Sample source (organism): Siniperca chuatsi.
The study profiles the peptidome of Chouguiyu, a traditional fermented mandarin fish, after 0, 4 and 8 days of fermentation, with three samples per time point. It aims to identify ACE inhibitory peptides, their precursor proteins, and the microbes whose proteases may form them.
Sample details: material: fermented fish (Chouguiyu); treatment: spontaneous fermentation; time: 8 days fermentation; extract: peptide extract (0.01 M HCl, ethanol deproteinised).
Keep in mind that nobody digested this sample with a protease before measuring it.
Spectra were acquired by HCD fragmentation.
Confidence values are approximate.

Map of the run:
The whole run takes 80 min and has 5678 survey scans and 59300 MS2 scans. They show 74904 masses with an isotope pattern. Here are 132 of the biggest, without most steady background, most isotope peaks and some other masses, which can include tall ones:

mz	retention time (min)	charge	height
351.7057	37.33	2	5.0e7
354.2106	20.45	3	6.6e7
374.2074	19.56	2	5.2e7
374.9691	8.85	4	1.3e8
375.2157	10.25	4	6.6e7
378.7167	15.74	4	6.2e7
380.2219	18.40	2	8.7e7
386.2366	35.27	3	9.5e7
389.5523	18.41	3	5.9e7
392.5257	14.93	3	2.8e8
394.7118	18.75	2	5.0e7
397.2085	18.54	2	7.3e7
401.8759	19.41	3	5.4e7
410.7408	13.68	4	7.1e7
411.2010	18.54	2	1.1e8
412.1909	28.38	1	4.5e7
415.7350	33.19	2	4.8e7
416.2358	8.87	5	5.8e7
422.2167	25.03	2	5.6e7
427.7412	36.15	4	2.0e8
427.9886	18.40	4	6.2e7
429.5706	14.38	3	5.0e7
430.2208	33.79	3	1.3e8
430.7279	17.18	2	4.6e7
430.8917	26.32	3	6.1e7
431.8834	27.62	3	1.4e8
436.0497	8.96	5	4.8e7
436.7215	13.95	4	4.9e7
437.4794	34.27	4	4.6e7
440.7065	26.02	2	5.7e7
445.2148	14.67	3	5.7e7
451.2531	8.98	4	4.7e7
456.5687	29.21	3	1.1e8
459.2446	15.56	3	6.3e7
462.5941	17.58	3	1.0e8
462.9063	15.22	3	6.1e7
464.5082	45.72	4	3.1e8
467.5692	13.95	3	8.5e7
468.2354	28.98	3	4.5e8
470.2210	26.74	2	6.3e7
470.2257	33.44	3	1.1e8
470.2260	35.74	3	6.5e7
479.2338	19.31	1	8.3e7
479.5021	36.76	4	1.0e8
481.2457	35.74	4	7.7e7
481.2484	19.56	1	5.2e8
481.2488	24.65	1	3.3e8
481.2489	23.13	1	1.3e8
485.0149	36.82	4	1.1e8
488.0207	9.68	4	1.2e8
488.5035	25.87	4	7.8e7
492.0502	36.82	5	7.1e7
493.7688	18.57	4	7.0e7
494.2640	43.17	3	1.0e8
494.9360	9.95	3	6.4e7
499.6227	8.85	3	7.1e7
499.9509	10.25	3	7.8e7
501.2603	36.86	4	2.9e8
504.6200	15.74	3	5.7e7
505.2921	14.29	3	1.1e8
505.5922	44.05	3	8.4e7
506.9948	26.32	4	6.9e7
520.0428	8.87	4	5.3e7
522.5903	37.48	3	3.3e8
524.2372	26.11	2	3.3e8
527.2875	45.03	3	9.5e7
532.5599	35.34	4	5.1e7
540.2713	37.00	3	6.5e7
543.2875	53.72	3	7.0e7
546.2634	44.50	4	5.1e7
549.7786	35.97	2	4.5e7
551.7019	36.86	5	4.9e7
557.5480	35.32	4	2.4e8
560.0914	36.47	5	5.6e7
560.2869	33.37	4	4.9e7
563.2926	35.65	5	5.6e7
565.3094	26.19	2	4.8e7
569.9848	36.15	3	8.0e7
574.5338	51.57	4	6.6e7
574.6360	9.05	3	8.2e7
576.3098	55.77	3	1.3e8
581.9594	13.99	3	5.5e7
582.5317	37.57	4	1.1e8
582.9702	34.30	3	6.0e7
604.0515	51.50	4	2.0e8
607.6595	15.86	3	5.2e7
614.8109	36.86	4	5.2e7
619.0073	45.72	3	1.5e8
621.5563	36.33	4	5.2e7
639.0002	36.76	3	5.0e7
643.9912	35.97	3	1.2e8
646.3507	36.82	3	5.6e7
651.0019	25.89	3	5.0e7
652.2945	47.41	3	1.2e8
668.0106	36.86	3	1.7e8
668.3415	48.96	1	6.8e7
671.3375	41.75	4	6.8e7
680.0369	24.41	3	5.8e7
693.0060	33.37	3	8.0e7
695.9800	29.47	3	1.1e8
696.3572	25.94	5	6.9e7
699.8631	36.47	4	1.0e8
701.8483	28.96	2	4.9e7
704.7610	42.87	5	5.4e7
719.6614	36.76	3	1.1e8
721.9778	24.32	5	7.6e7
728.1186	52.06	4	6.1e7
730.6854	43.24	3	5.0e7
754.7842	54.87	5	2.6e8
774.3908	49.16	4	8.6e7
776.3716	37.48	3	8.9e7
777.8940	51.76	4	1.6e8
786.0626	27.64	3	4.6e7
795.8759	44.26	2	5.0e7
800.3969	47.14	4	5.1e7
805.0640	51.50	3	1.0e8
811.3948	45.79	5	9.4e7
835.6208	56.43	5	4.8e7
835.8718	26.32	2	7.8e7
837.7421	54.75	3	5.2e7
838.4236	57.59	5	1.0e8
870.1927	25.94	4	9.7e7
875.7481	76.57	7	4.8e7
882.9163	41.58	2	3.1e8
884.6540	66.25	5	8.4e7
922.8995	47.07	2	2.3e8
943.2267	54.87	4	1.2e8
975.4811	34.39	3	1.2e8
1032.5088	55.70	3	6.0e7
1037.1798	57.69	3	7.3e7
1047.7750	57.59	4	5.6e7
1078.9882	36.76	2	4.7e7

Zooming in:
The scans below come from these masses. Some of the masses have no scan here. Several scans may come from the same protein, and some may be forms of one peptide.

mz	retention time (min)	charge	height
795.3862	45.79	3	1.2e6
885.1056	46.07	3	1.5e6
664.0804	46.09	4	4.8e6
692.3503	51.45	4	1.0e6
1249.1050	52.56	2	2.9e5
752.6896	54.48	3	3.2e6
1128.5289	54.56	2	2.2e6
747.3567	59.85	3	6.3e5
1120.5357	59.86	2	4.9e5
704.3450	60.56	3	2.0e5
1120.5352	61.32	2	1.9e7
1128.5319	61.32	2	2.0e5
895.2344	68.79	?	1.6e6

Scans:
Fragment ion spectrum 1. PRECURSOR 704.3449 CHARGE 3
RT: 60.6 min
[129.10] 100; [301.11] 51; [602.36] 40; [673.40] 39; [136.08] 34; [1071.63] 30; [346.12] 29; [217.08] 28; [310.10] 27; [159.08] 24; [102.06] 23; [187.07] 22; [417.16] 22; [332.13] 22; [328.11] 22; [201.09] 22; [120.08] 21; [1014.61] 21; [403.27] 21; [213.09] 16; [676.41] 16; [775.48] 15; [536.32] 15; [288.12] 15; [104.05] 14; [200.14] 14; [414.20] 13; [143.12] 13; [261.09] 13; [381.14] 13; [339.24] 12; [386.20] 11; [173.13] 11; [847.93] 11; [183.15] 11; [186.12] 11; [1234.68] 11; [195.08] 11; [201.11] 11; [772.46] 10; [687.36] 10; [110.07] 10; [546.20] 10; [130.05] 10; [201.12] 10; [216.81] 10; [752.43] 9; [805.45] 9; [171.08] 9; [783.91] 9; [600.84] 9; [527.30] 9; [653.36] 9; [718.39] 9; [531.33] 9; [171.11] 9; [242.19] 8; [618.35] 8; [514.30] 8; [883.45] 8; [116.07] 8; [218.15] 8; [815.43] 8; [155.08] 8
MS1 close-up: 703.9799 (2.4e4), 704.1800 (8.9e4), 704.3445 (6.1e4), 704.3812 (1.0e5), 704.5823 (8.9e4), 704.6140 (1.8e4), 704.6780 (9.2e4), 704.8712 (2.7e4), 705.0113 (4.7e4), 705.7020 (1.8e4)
Match: [Acetyl]-STDAEMEAYGPAAVYLRKP
Match probability: 0.99
From: Fast skeletal muscle myosin heavy chain isoform 3 (G0YU50, Siniperca chuatsi)
Marked peaks: 116.07 = y1, 676.41 = y5, 775.48 = y6, 1014.61 = y9, 1071.63 = y10, 536.32 = y10(2+), 1234.68 = y11, 653.36 = y12(2+), 847.93 = y15(2+), 883.45 = y16(2+), 130.05 = b1, 346.12 = b3, 417.16 = b4, 546.20 = b5, 213.09 = b2-H2O, 328.11 = b3-H2O, 102.06 = a1, 288.12 = TDA internal, 332.13 = AEM internal, 104.05 = immonium M, 136.08 = immonium Y

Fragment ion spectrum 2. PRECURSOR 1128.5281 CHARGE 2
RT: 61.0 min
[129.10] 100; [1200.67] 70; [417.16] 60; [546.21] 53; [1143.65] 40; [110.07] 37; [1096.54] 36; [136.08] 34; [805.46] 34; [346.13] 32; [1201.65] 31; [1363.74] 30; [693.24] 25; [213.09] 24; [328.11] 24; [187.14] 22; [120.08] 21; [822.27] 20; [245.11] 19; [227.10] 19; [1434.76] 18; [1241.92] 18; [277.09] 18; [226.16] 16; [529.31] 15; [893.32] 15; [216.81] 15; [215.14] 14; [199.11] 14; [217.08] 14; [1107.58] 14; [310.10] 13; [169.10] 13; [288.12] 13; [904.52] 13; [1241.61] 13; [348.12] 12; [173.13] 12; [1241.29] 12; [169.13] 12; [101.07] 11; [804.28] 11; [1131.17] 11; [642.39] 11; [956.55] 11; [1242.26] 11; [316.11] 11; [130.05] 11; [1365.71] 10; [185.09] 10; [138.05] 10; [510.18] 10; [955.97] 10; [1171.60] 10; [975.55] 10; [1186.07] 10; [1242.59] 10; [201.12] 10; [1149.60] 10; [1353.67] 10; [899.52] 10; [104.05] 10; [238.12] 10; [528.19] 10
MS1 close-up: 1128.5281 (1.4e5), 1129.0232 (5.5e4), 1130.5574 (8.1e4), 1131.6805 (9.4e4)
Compared with scan 1, this peptide measures about 145.03 Da heavier. Shared peaks include that scan's b1, b3, b4 and b5. Moved by the same mass, divided by the ion's charge: scan 1's y16(2+) to 955.97 (y17(2+) here).
Match: [Acetyl]-STDAEM[Oxidation]EAYGPAAVYLRKPE
Match probability: 0.99
From: Fast skeletal muscle myosin heavy chain isoform 3 (G0YU50, Siniperca chuatsi)
Marked peaks: 245.11 = y2, 529.31 = y4, 642.39 = y5, 805.46 = y6, 904.52 = y7, 975.55 = y8, 1143.65 = y10, 1200.67 = y11, 1363.74 = y12, 1434.76 = y13, 955.97 = y17(2+), 130.05 = b1, 346.13 = b3, 417.16 = b4, 546.21 = b5, 693.24 = b6, 822.27 = b7, 893.32 = b8, 227.10 = y2-H2O, 213.09 = b2-H2O, 328.11 = b3-H2O, 528.19 = b5-H2O, 804.28 = b7-H2O, 169.10 = PA internal, 217.08 = TD internal, 226.16 = KP internal, 277.09 = EM[Oxidation] internal, 288.12 = TDA internal, 316.11 = DAE internal, 348.12 = AEM[Oxidation] internal, 104.05 = immonium M, 136.08 = immonium Y

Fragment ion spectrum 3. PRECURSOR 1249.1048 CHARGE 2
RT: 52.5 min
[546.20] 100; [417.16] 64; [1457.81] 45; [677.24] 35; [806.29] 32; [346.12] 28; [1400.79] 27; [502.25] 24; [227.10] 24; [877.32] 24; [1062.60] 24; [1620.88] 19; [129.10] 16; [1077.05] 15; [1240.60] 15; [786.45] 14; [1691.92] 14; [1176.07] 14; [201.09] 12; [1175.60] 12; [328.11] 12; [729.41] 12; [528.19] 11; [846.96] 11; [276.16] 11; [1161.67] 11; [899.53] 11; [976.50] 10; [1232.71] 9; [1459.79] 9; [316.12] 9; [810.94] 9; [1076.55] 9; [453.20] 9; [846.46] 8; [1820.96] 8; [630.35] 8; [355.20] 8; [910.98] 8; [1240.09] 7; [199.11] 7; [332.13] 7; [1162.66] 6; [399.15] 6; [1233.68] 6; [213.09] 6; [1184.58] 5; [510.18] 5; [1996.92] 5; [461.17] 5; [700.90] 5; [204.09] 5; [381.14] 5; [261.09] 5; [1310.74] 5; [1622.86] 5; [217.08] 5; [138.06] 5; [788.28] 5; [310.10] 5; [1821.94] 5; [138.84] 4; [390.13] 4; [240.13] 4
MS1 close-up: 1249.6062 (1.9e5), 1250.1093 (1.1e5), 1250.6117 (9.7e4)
Relative to scan 1, the neutral mass is about 386.18 Da heavier. Recurring here: scan 1's b3, b4 and b5. Moved by the same mass: that scan's y1 to 502.25 (y4 here), y5 to 1062.60 (y8 here), y6 to 1161.67 (y9 here), y9 to 1400.79 (y12 here), y10 to 1457.81 (y13 here).
Match: [Acetyl]-STDAEMEAYGPAAVYLRKPEKE
Match probability: 0.99
From: Fast skeletal muscle myosin heavy chain isoform 3 (G0YU50, Siniperca chuatsi)
Marked peaks: 276.16 = y2, 502.25 = y4, 630.35 = y5, 786.45 = y6, 899.53 = y7, 1062.60 = y8, 1161.67 = y9, 1232.71 = y10, 1400.79 = y12, 700.90 = y12(2+), 1457.81 = y13, 729.41 = y13(2+), 1620.88 = y14, 810.94 = y14(2+), 1691.92 = y15, 846.46 = y15(2+), 1820.96 = y16, 910.98 = y16(2+), 976.50 = y17(2+), 1076.55 = y19(2+), 1184.58 = y21(2+), 346.12 = b3, 417.16 = b4, 546.20 = b5, 677.24 = b6, 806.29 = b7, 877.32 = b8, 1176.07 = y21-NH3(2+), 213.09 = b2-H2O, 328.11 = b3-H2O, 399.15 = b4-H2O, 528.19 = b5-H2O, 788.28 = b7-H2O, 1240.09 = precursor-H2O(2+), 1240.60 = precursor-NH3(2+), 199.11 = PE-CO internal, 201.09 = AE internal, 217.08 = TD internal, 227.10 = PE internal, 240.13 = PAA internal, 261.09 = EM internal, 316.12 = DAE internal, 332.13 = AEM internal, 355.20 = KPE internal, 390.13 = EME internal, 461.17 = AEME internal, 846.96 = y15(2+) iso1, 1077.05 = y19(2+) iso1

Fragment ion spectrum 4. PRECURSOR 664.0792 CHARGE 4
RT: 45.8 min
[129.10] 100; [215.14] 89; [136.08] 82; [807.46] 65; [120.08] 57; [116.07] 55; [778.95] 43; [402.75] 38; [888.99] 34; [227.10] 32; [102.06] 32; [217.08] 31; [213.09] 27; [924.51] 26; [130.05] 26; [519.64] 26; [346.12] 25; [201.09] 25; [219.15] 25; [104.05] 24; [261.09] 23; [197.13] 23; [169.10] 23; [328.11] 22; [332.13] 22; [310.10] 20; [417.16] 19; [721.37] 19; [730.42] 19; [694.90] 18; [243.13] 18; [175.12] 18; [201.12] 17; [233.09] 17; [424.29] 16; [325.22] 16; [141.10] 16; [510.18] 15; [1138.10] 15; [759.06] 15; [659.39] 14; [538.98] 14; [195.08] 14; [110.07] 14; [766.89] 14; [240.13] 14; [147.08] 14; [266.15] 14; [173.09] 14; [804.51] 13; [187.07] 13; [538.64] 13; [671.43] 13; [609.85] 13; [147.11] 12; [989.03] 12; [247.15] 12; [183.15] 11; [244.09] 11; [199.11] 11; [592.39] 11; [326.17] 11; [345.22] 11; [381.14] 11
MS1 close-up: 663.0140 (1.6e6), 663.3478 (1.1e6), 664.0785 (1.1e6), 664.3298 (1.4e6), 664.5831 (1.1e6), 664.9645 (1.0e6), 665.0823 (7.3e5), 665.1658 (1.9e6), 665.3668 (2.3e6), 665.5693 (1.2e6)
Relative to scan 3, this peptide measures about 156.09 Da heavier. Recurring here: that scan's b3 and b4. Shifted by that mass, divided by the ion's charge: scan 3's y12(2+) to 778.95 (y13(2+) here), y13(2+) to 807.46 (y14(2+) here), y14(2+) to 888.99 (y15(2+) here), y15(2+) to 924.51 (y16(2+) here), y16(2+) to 989.03 (y17(2+) here).
Match: [Acetyl]-STDAEMEAYGPAAVYLRKPEKER
Match probability: 0.99
From: Fast skeletal muscle myosin heavy chain isoform 3 (G0YU50, Siniperca chuatsi)
Marked peaks: 175.12 = y1, 609.85 = y9(2+), 659.39 = y10(2+), 694.90 = y11(2+), 730.42 = y12(2+), 778.95 = y13(2+), 519.64 = y13(3+), 807.46 = y14(2+), 538.64 = y14(3+), 888.99 = y15(2+), 924.51 = y16(2+), 989.03 = y17(2+), 130.05 = b1, 346.12 = b3, 417.16 = b4, 213.09 = b2-H2O, 328.11 = b3-H2O, 102.06 = a1, 240.13 = PAA internal, 332.13 = AEM internal, 104.05 = immonium M, 136.08 = immonium Y, 538.98 = y14(3+) iso1

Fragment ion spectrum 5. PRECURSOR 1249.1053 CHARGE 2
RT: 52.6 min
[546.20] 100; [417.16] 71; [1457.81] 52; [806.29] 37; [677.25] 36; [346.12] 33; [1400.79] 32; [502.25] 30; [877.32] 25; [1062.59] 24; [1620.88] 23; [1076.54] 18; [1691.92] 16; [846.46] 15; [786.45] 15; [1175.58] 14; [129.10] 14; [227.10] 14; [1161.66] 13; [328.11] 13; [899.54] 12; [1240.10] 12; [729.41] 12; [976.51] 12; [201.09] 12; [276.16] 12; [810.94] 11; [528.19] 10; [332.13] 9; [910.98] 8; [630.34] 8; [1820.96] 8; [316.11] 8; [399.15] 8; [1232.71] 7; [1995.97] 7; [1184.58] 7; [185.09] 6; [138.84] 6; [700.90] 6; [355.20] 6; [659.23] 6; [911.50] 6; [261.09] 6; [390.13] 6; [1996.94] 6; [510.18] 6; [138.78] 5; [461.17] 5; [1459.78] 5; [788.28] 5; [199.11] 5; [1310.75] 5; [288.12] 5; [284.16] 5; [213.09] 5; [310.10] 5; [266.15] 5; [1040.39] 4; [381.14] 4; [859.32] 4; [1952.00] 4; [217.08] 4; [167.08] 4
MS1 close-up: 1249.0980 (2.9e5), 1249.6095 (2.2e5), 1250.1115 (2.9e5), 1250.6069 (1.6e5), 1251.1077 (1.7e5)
Same precursor as scan 3 and at about the same time. Recurring here: that scan's y14(2+), y15, y15(2+), y16, y16(2+), y17(2+), y19(2+) and y21(2+).
Match: [Acetyl]-STDAEMEAYGPAAVYLRKPEKE
Match probability: 0.99
From: Fast skeletal muscle myosin heavy chain isoform 3 (G0YU50, Siniperca chuatsi)
Marked peaks: 276.16 = y2, 502.25 = y4, 630.34 = y5, 786.45 = y6, 899.54 = y7, 1062.59 = y8, 1161.66 = y9, 1232.71 = y10, 1400.79 = y12, 700.90 = y12(2+), 1457.81 = y13, 729.41 = y13(2+), 1620.88 = y14, 810.94 = y14(2+), 1691.92 = y15, 846.46 = y15(2+), 1820.96 = y16, 910.98 = y16(2+), 1952.00 = y17, 976.51 = y17(2+), 1076.54 = y19(2+), 1184.58 = y21(2+), 346.12 = b3, 417.16 = b4, 546.20 = b5, 677.25 = b6, 806.29 = b7, 877.32 = b8, 1040.39 = b9, 1995.97 = b18, 1175.58 = b21(2+), 213.09 = b2-H2O, 328.11 = b3-H2O, 399.15 = b4-H2O, 528.19 = b5-H2O, 659.23 = b6-H2O, 788.28 = b7-H2O, 859.32 = b8-H2O, 1240.10 = precursor-H2O(2+), 199.11 = PE-CO internal, 201.09 = AE internal, 217.08 = TD internal, 227.10 = PE internal, 261.09 = EM internal, 288.12 = TDA internal, 316.11 = DAE internal, 332.13 = AEM internal, 355.20 = KPE internal, 390.13 = EME internal, 461.17 = AEME internal

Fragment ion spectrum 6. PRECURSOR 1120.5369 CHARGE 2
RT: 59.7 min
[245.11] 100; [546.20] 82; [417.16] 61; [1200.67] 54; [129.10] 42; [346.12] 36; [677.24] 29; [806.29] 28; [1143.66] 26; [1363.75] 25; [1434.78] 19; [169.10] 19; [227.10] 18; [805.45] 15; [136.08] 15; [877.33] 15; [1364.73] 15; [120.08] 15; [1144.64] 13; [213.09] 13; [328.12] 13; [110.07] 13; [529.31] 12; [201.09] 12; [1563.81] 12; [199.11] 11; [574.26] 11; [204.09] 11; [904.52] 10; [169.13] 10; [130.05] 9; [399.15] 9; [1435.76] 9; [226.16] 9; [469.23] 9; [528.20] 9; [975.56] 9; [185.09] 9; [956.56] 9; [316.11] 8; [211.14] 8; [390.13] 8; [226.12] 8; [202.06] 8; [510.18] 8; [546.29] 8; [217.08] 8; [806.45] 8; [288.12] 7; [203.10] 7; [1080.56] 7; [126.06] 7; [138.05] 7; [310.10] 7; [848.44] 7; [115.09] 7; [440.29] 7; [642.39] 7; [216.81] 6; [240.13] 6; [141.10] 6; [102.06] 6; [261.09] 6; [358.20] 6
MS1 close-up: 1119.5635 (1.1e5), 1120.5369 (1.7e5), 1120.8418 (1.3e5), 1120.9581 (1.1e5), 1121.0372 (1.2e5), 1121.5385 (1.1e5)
Relative to scan 2, this peptide measures about 15.98 Da lighter. Shared peaks include scan 2's y5, y6, y7, y8, y10, y11, y12 and y13. Shifted by that mass: scan 2's b7 to 806.29, b8 to 877.33.
Match: [Acetyl]-STDAEMEAYGPAAVYLRKPE
Match probability: 0.99
From: Fast skeletal muscle myosin heavy chain isoform 3 (G0YU50, Siniperca chuatsi)
Marked peaks: 245.11 = y2, 529.31 = y4, 642.39 = y5, 805.45 = y6, 904.52 = y7, 975.56 = y8, 1143.66 = y10, 1200.67 = y11, 1363.75 = y12, 1434.78 = y13, 1563.81 = y14, 130.05 = b1, 346.12 = b3, 417.16 = b4, 546.20 = b5, 677.24 = b6, 806.29 = b7, 877.33 = b8, 227.10 = y2-H2O, 213.09 = b2-H2O, 328.12 = b3-H2O, 399.15 = b4-H2O, 528.20 = b5-H2O, 102.06 = a1, 203.10 = a2, 141.10 = PA-CO internal, 169.10 = PA internal, 201.09 = AE internal, 217.08 = TD internal, 226.12 = GPA internal, 226.16 = KP internal, 240.13 = PAA internal, 261.09 = EM internal, 288.12 = TDA internal, 316.11 = DAE internal, 390.13 = EME internal, 136.08 = immonium Y

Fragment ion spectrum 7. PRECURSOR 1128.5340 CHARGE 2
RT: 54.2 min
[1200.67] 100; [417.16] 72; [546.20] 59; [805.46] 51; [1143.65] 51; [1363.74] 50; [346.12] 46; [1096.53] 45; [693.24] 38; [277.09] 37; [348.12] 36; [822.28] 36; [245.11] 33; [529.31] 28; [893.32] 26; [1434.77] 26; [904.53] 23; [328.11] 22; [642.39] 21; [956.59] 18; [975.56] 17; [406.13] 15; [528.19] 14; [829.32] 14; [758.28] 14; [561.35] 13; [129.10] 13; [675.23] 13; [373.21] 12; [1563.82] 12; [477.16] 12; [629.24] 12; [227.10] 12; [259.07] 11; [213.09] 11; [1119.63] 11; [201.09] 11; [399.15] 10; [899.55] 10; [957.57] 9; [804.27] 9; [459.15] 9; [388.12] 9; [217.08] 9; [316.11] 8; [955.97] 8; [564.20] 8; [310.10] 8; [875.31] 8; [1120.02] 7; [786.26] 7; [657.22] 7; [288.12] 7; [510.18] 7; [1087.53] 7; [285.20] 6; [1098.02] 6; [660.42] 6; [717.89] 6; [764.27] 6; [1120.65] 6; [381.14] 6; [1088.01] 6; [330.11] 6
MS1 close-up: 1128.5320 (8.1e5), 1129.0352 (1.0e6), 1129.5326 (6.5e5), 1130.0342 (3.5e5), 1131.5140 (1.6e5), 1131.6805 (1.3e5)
The same precursor as scan 2, but 7 min earlier. Recurring here: that scan's y6, y7, y8, y10, y11, y12, y13 and y17(2+).
Match: [Acetyl]-STDAEM[Oxidation]EAYGPAAVYLRKPE
Match probability: 0.99
From: Fast skeletal muscle myosin heavy chain isoform 3 (G0YU50, Siniperca chuatsi)
Marked peaks: 245.11 = y2, 373.21 = y3, 529.31 = y4, 642.39 = y5, 805.46 = y6, 904.53 = y7, 975.56 = y8, 1143.65 = y10, 1200.67 = y11, 1363.74 = y12, 1434.77 = y13, 717.89 = y13(2+), 1563.82 = y14, 955.97 = y17(2+), 346.12 = b3, 417.16 = b4, 546.20 = b5, 693.24 = b6, 822.28 = b7, 893.32 = b8, 227.10 = y2-H2O, 213.09 = b2-H2O, 328.11 = b3-H2O, 399.15 = b4-H2O, 528.19 = b5-H2O, 629.24 = b6-CH4SO, 675.23 = b6-H2O, 758.28 = b7-CH4SO, 804.27 = b7-H2O, 829.32 = b8-CH4SO, 875.31 = b8-H2O, 1096.53 = precursor-CH4SO(2+), 1120.02 = precursor-NH3(2+), 201.09 = AE internal, 217.08 = TD internal, 259.07 = EM[Oxidation]-H2O internal, 277.09 = EM[Oxidation] internal, 285.20 = RK internal, 288.12 = TDA internal, 316.11 = DAE internal, 330.11 = AEM[Oxidation]-H2O internal, 348.12 = AEM[Oxidation] internal, 388.12 = EM[Oxidation]E-H2O internal, 406.13 = EM[Oxidation]E internal, 477.16 = AEM[Oxidation]E internal, 561.35 = YLRK internal

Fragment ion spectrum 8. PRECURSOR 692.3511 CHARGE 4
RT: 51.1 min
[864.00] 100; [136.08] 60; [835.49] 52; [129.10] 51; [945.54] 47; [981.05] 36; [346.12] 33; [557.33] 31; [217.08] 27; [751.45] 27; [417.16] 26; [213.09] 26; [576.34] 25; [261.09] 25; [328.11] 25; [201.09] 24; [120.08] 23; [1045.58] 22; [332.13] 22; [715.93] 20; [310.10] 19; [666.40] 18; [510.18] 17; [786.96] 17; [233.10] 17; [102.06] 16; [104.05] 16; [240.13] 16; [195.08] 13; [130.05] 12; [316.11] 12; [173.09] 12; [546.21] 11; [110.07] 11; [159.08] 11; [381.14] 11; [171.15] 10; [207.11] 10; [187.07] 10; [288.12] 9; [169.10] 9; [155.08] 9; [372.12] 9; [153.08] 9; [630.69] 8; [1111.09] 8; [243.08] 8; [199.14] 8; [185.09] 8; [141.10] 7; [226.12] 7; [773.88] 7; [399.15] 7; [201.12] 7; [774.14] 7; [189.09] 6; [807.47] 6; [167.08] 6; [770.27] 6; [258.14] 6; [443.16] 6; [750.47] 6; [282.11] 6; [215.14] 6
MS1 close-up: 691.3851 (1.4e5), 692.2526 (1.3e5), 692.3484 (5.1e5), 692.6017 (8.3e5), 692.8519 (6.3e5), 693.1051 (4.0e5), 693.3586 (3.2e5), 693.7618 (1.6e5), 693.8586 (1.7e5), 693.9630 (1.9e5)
Relative to scan 4, the neutral mass is about 113.09 Da heavier. Shared peaks include scan 4's b1, b3 and b4. Shifted by that mass, divided by the ion's charge: scan 4's y9(2+) to 666.40 (y10(2+) here), y10(2+) to 715.93 (y11(2+) here), y11(2+) to 751.45 (y12(2+) here), y12(2+) to 786.96 (y13(2+) here), y13(2+) to 835.49 (y14(2+) here).
Match: [Acetyl]-STDAEMEAYGPAAVYLRKPEKERI
Match probability: 0.99
From: Fast skeletal muscle myosin heavy chain isoform 3 (G0YU50, Siniperca chuatsi)
Marked peaks: 666.40 = y10(2+), 715.93 = y11(2+), 751.45 = y12(2+), 786.96 = y13(2+), 835.49 = y14(2+), 557.33 = y14(3+), 864.00 = y15(2+), 576.34 = y15(3+), 945.54 = y16(2+), 630.69 = y16(3+), 981.05 = y17(2+), 1045.58 = y18(2+), 1111.09 = y19(2+), 130.05 = b1, 346.12 = b3, 417.16 = b4, 546.21 = b5, 213.09 = b2-H2O, 328.11 = b3-H2O, 399.15 = b4-H2O, 102.06 = a1, 141.10 = PA-CO internal, 155.08 = GP internal, 159.08 = DA-CO internal, 169.10 = PA internal, 173.09 = AE-CO internal, 187.07 = DA internal, 189.09 = TD-CO internal, 201.09 = AE internal, 217.08 = TD internal, 226.12 = GPA internal, 233.10 = EM-CO internal, 240.13 = PAA internal, 243.08 = EM-H2O internal, 258.14 = EK internal, 261.09 = EM internal, 288.12 = TDA internal, 316.11 = DAE internal, 332.13 = AEM internal, 104.05 = immonium M, 136.08 = immonium Y

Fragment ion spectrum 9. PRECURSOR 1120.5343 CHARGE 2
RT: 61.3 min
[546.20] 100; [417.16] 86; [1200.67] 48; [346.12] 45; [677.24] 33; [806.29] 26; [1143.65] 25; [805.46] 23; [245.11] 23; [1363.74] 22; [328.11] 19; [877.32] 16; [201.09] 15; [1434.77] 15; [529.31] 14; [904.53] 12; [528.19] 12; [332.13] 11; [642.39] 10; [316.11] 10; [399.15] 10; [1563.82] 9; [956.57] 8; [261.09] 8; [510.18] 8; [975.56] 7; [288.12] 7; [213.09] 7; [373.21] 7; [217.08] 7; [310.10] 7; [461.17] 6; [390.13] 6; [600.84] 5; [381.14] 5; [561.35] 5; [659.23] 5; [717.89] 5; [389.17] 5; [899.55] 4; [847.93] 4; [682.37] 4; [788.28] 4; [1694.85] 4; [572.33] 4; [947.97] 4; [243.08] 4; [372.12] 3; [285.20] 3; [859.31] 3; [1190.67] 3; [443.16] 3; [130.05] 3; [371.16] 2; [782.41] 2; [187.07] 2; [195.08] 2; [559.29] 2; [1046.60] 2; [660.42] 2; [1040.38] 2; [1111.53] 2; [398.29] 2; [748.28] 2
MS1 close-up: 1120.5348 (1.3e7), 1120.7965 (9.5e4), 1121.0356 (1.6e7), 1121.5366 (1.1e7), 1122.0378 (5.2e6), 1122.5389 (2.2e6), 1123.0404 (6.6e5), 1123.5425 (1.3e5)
Same precursor as scan 6, but 2 min later. Shared peaks include scan 6's y6, y7, y8, y10, y11, y12, y13 and y14.
Match: [Acetyl]-STDAEMEAYGPAAVYLRKPE
Match probability: 0.99
From: Fast skeletal muscle myosin heavy chain isoform 3 (G0YU50, Siniperca chuatsi)
Marked peaks: 245.11 = y2, 373.21 = y3, 529.31 = y4, 642.39 = y5, 805.46 = y6, 904.53 = y7, 975.56 = y8, 1046.60 = y9, 1143.65 = y10, 572.33 = y10(2+), 1200.67 = y11, 600.84 = y11(2+), 1363.74 = y12, 682.37 = y12(2+), 1434.77 = y13, 717.89 = y13(2+), 1563.82 = y14, 782.41 = y14(2+), 1694.85 = y15, 847.93 = y15(2+), 947.97 = y17(2+), 130.05 = b1, 346.12 = b3, 417.16 = b4, 546.20 = b5, 677.24 = b6, 806.29 = b7, 877.32 = b8, 1040.38 = b9, 213.09 = b2-H2O, 328.11 = b3-H2O, 399.15 = b4-H2O, 528.19 = b5-H2O, 659.23 = b6-H2O, 788.28 = b7-H2O, 859.31 = b8-H2O, 389.17 = a4, 1111.53 = precursor-H2O(2+), 187.07 = DA internal, 201.09 = AE internal, 217.08 = TD internal, 243.08 = EM-H2O internal, 261.09 = EM internal, 285.20 = RK internal, 288.12 = TDA internal, 316.11 = DAE internal, 332.13 = AEM internal, 372.12 = EME-H2O internal, 390.13 = EME internal, 398.29 = LRK internal, 461.17 = AEME internal, 561.35 = YLRK internal

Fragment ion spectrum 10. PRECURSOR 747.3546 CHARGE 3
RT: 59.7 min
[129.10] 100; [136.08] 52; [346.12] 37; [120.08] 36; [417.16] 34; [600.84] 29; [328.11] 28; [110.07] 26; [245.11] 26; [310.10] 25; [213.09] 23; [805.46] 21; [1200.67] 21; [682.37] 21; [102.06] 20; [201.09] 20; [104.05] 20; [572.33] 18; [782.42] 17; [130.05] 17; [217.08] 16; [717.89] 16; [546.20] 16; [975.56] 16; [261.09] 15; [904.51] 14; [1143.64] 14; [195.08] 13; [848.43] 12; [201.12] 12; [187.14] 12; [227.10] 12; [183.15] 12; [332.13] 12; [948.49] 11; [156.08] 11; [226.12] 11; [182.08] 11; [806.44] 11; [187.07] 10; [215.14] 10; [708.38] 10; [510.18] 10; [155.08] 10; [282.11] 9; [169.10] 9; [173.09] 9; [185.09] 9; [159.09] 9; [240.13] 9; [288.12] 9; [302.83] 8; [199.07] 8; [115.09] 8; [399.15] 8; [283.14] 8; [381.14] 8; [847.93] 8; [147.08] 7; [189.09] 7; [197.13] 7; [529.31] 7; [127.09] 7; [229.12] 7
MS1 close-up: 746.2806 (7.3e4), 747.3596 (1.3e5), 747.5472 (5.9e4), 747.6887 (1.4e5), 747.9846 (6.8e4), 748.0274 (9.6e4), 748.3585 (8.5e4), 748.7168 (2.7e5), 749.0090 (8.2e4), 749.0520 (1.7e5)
The same neutral mass as scan 9, in a different charge state, but 2 min earlier. Shared peaks include scan 9's y8, y10(2+), y11, y11(2+), y12(2+), y13(2+), y14(2+) and y15(2+).
Match: [Acetyl]-STDAEMEAYGPAAVYLRKPE
Match probability: 0.99
From: Fast skeletal muscle myosin heavy chain isoform 3 (G0YU50, Siniperca chuatsi)
Marked peaks: 245.11 = y2, 529.31 = y4, 805.46 = y6, 904.51 = y7, 975.56 = y8, 572.33 = y10(2+), 1200.67 = y11, 600.84 = y11(2+), 682.37 = y12(2+), 717.89 = y13(2+), 782.42 = y14(2+), 847.93 = y15(2+), 130.05 = b1, 346.12 = b3, 417.16 = b4, 546.20 = b5, 227.10 = y2-H2O, 213.09 = b2-H2O, 328.11 = b3-H2O, 399.15 = b4-H2O, 102.06 = a1, 127.09 = GP-CO internal, 155.08 = GP internal, 169.10 = PA internal, 173.09 = AE-CO internal, 187.07 = DA internal, 189.09 = TD-CO internal, 199.07 = TD-H2O internal, 201.09 = AE internal, 217.08 = TD internal, 226.12 = GPA internal, 240.13 = PAA internal, 261.09 = EM internal, 288.12 = TDA internal, 332.13 = AEM internal, 104.05 = immonium M, 136.08 = immonium Y, 848.43 = y15(2+) iso1

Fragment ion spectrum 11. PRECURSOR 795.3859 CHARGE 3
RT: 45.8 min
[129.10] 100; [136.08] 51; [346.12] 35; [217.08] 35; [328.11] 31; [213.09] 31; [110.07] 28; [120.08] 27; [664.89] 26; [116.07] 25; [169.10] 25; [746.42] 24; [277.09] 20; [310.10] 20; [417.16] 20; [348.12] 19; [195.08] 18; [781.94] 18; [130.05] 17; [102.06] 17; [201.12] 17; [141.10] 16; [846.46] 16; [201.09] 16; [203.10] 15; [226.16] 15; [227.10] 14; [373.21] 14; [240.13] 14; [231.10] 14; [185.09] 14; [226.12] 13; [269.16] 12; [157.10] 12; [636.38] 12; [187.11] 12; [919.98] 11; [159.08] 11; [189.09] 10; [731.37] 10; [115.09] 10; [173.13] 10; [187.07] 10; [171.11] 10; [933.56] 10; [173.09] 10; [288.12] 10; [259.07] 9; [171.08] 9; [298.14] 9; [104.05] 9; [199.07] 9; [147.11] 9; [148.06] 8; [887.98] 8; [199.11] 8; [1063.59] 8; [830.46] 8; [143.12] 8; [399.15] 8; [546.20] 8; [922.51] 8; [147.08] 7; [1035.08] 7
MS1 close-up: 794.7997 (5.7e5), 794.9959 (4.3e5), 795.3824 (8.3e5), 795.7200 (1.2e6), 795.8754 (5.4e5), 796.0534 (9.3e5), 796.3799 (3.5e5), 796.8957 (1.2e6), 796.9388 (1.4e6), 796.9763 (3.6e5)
Against scan 7, this peptide measures about 128.08 Da heavier. Shared peaks include scan 7's b3, b4 and b5. Moved by the same mass, divided by the ion's charge: that scan's y6 to 933.56 (y7 here), y13(2+) to 781.94 (y14(2+) here).
Match: [Acetyl]-STDAEM[Oxidation]EAYGPAAVYLRKPEK
Match probability: 0.99
From: Fast skeletal muscle myosin heavy chain isoform 3 (G0YU50, Siniperca chuatsi)
Marked peaks: 147.11 = y1, 373.21 = y3, 187.11 = y3(2+), 933.56 = y7, 636.38 = y11(2+), 664.89 = y12(2+), 746.42 = y13(2+), 781.94 = y14(2+), 846.46 = y15(2+), 919.98 = y16(2+), 130.05 = b1, 231.10 = b2, 346.12 = b3, 417.16 = b4, 546.20 = b5, 129.10 = y1-H2O, 887.98 = y16-CH4SO(2+), 213.09 = b2-H2O, 328.11 = b3-H2O, 399.15 = b4-H2O, 102.06 = a1, 203.10 = a2, 226.12 = GPA internal, 240.13 = PAA internal, 348.12 = AEM[Oxidation] internal, 104.05 = immonium M, 136.08 = immonium Y

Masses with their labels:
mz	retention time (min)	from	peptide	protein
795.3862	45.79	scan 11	[Acetyl]-STDAEM[Oxidation]EAYGPAAVYLRKPEK	Fast skeletal muscle myosin heavy chain isoform 3 (G0YU50)
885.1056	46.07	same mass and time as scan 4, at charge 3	[Acetyl]-STDAEMEAYGPAAVYLRKPEKER	Fast skeletal muscle myosin heavy chain isoform 3 (G0YU50)
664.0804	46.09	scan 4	[Acetyl]-STDAEMEAYGPAAVYLRKPEKER	Fast skeletal muscle myosin heavy chain isoform 3 (G0YU50)
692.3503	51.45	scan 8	[Acetyl]-STDAEMEAYGPAAVYLRKPEKERI	Fast skeletal muscle myosin heavy chain isoform 3 (G0YU50)
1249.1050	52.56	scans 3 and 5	[Acetyl]-STDAEMEAYGPAAVYLRKPEKE	Fast skeletal muscle myosin heavy chain isoform 3 (G0YU50)
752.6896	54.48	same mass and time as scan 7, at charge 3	[Acetyl]-STDAEM[Oxidation]EAYGPAAVYLRKPE	Fast skeletal muscle myosin heavy chain isoform 3 (G0YU50)
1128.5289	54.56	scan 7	[Acetyl]-STDAEM[Oxidation]EAYGPAAVYLRKPE	Fast skeletal muscle myosin heavy chain isoform 3 (G0YU50)
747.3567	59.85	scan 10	[Acetyl]-STDAEMEAYGPAAVYLRKPE	Fast skeletal muscle myosin heavy chain isoform 3 (G0YU50)
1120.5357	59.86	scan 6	[Acetyl]-STDAEMEAYGPAAVYLRKPE	Fast skeletal muscle myosin heavy chain isoform 3 (G0YU50)
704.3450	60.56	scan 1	[Acetyl]-STDAEMEAYGPAAVYLRKP	Fast skeletal muscle myosin heavy chain isoform 3 (G0YU50)
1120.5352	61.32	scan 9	[Acetyl]-STDAEMEAYGPAAVYLRKPE	Fast skeletal muscle myosin heavy chain isoform 3 (G0YU50)
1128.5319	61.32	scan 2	[Acetyl]-STDAEM[Oxidation]EAYGPAAVYLRKPE	Fast skeletal muscle myosin heavy chain isoform 3 (G0YU50)
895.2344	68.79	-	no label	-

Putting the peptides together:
- Scans 1, 2, 3, 4, 5, 6, 7, 8, 9, 10 and 11: 6 peptides of Fast skeletal muscle myosin heavy chain isoform 3 (G0YU50, Siniperca chuatsi). These scans cover residues 2-25 of its 1937 residues.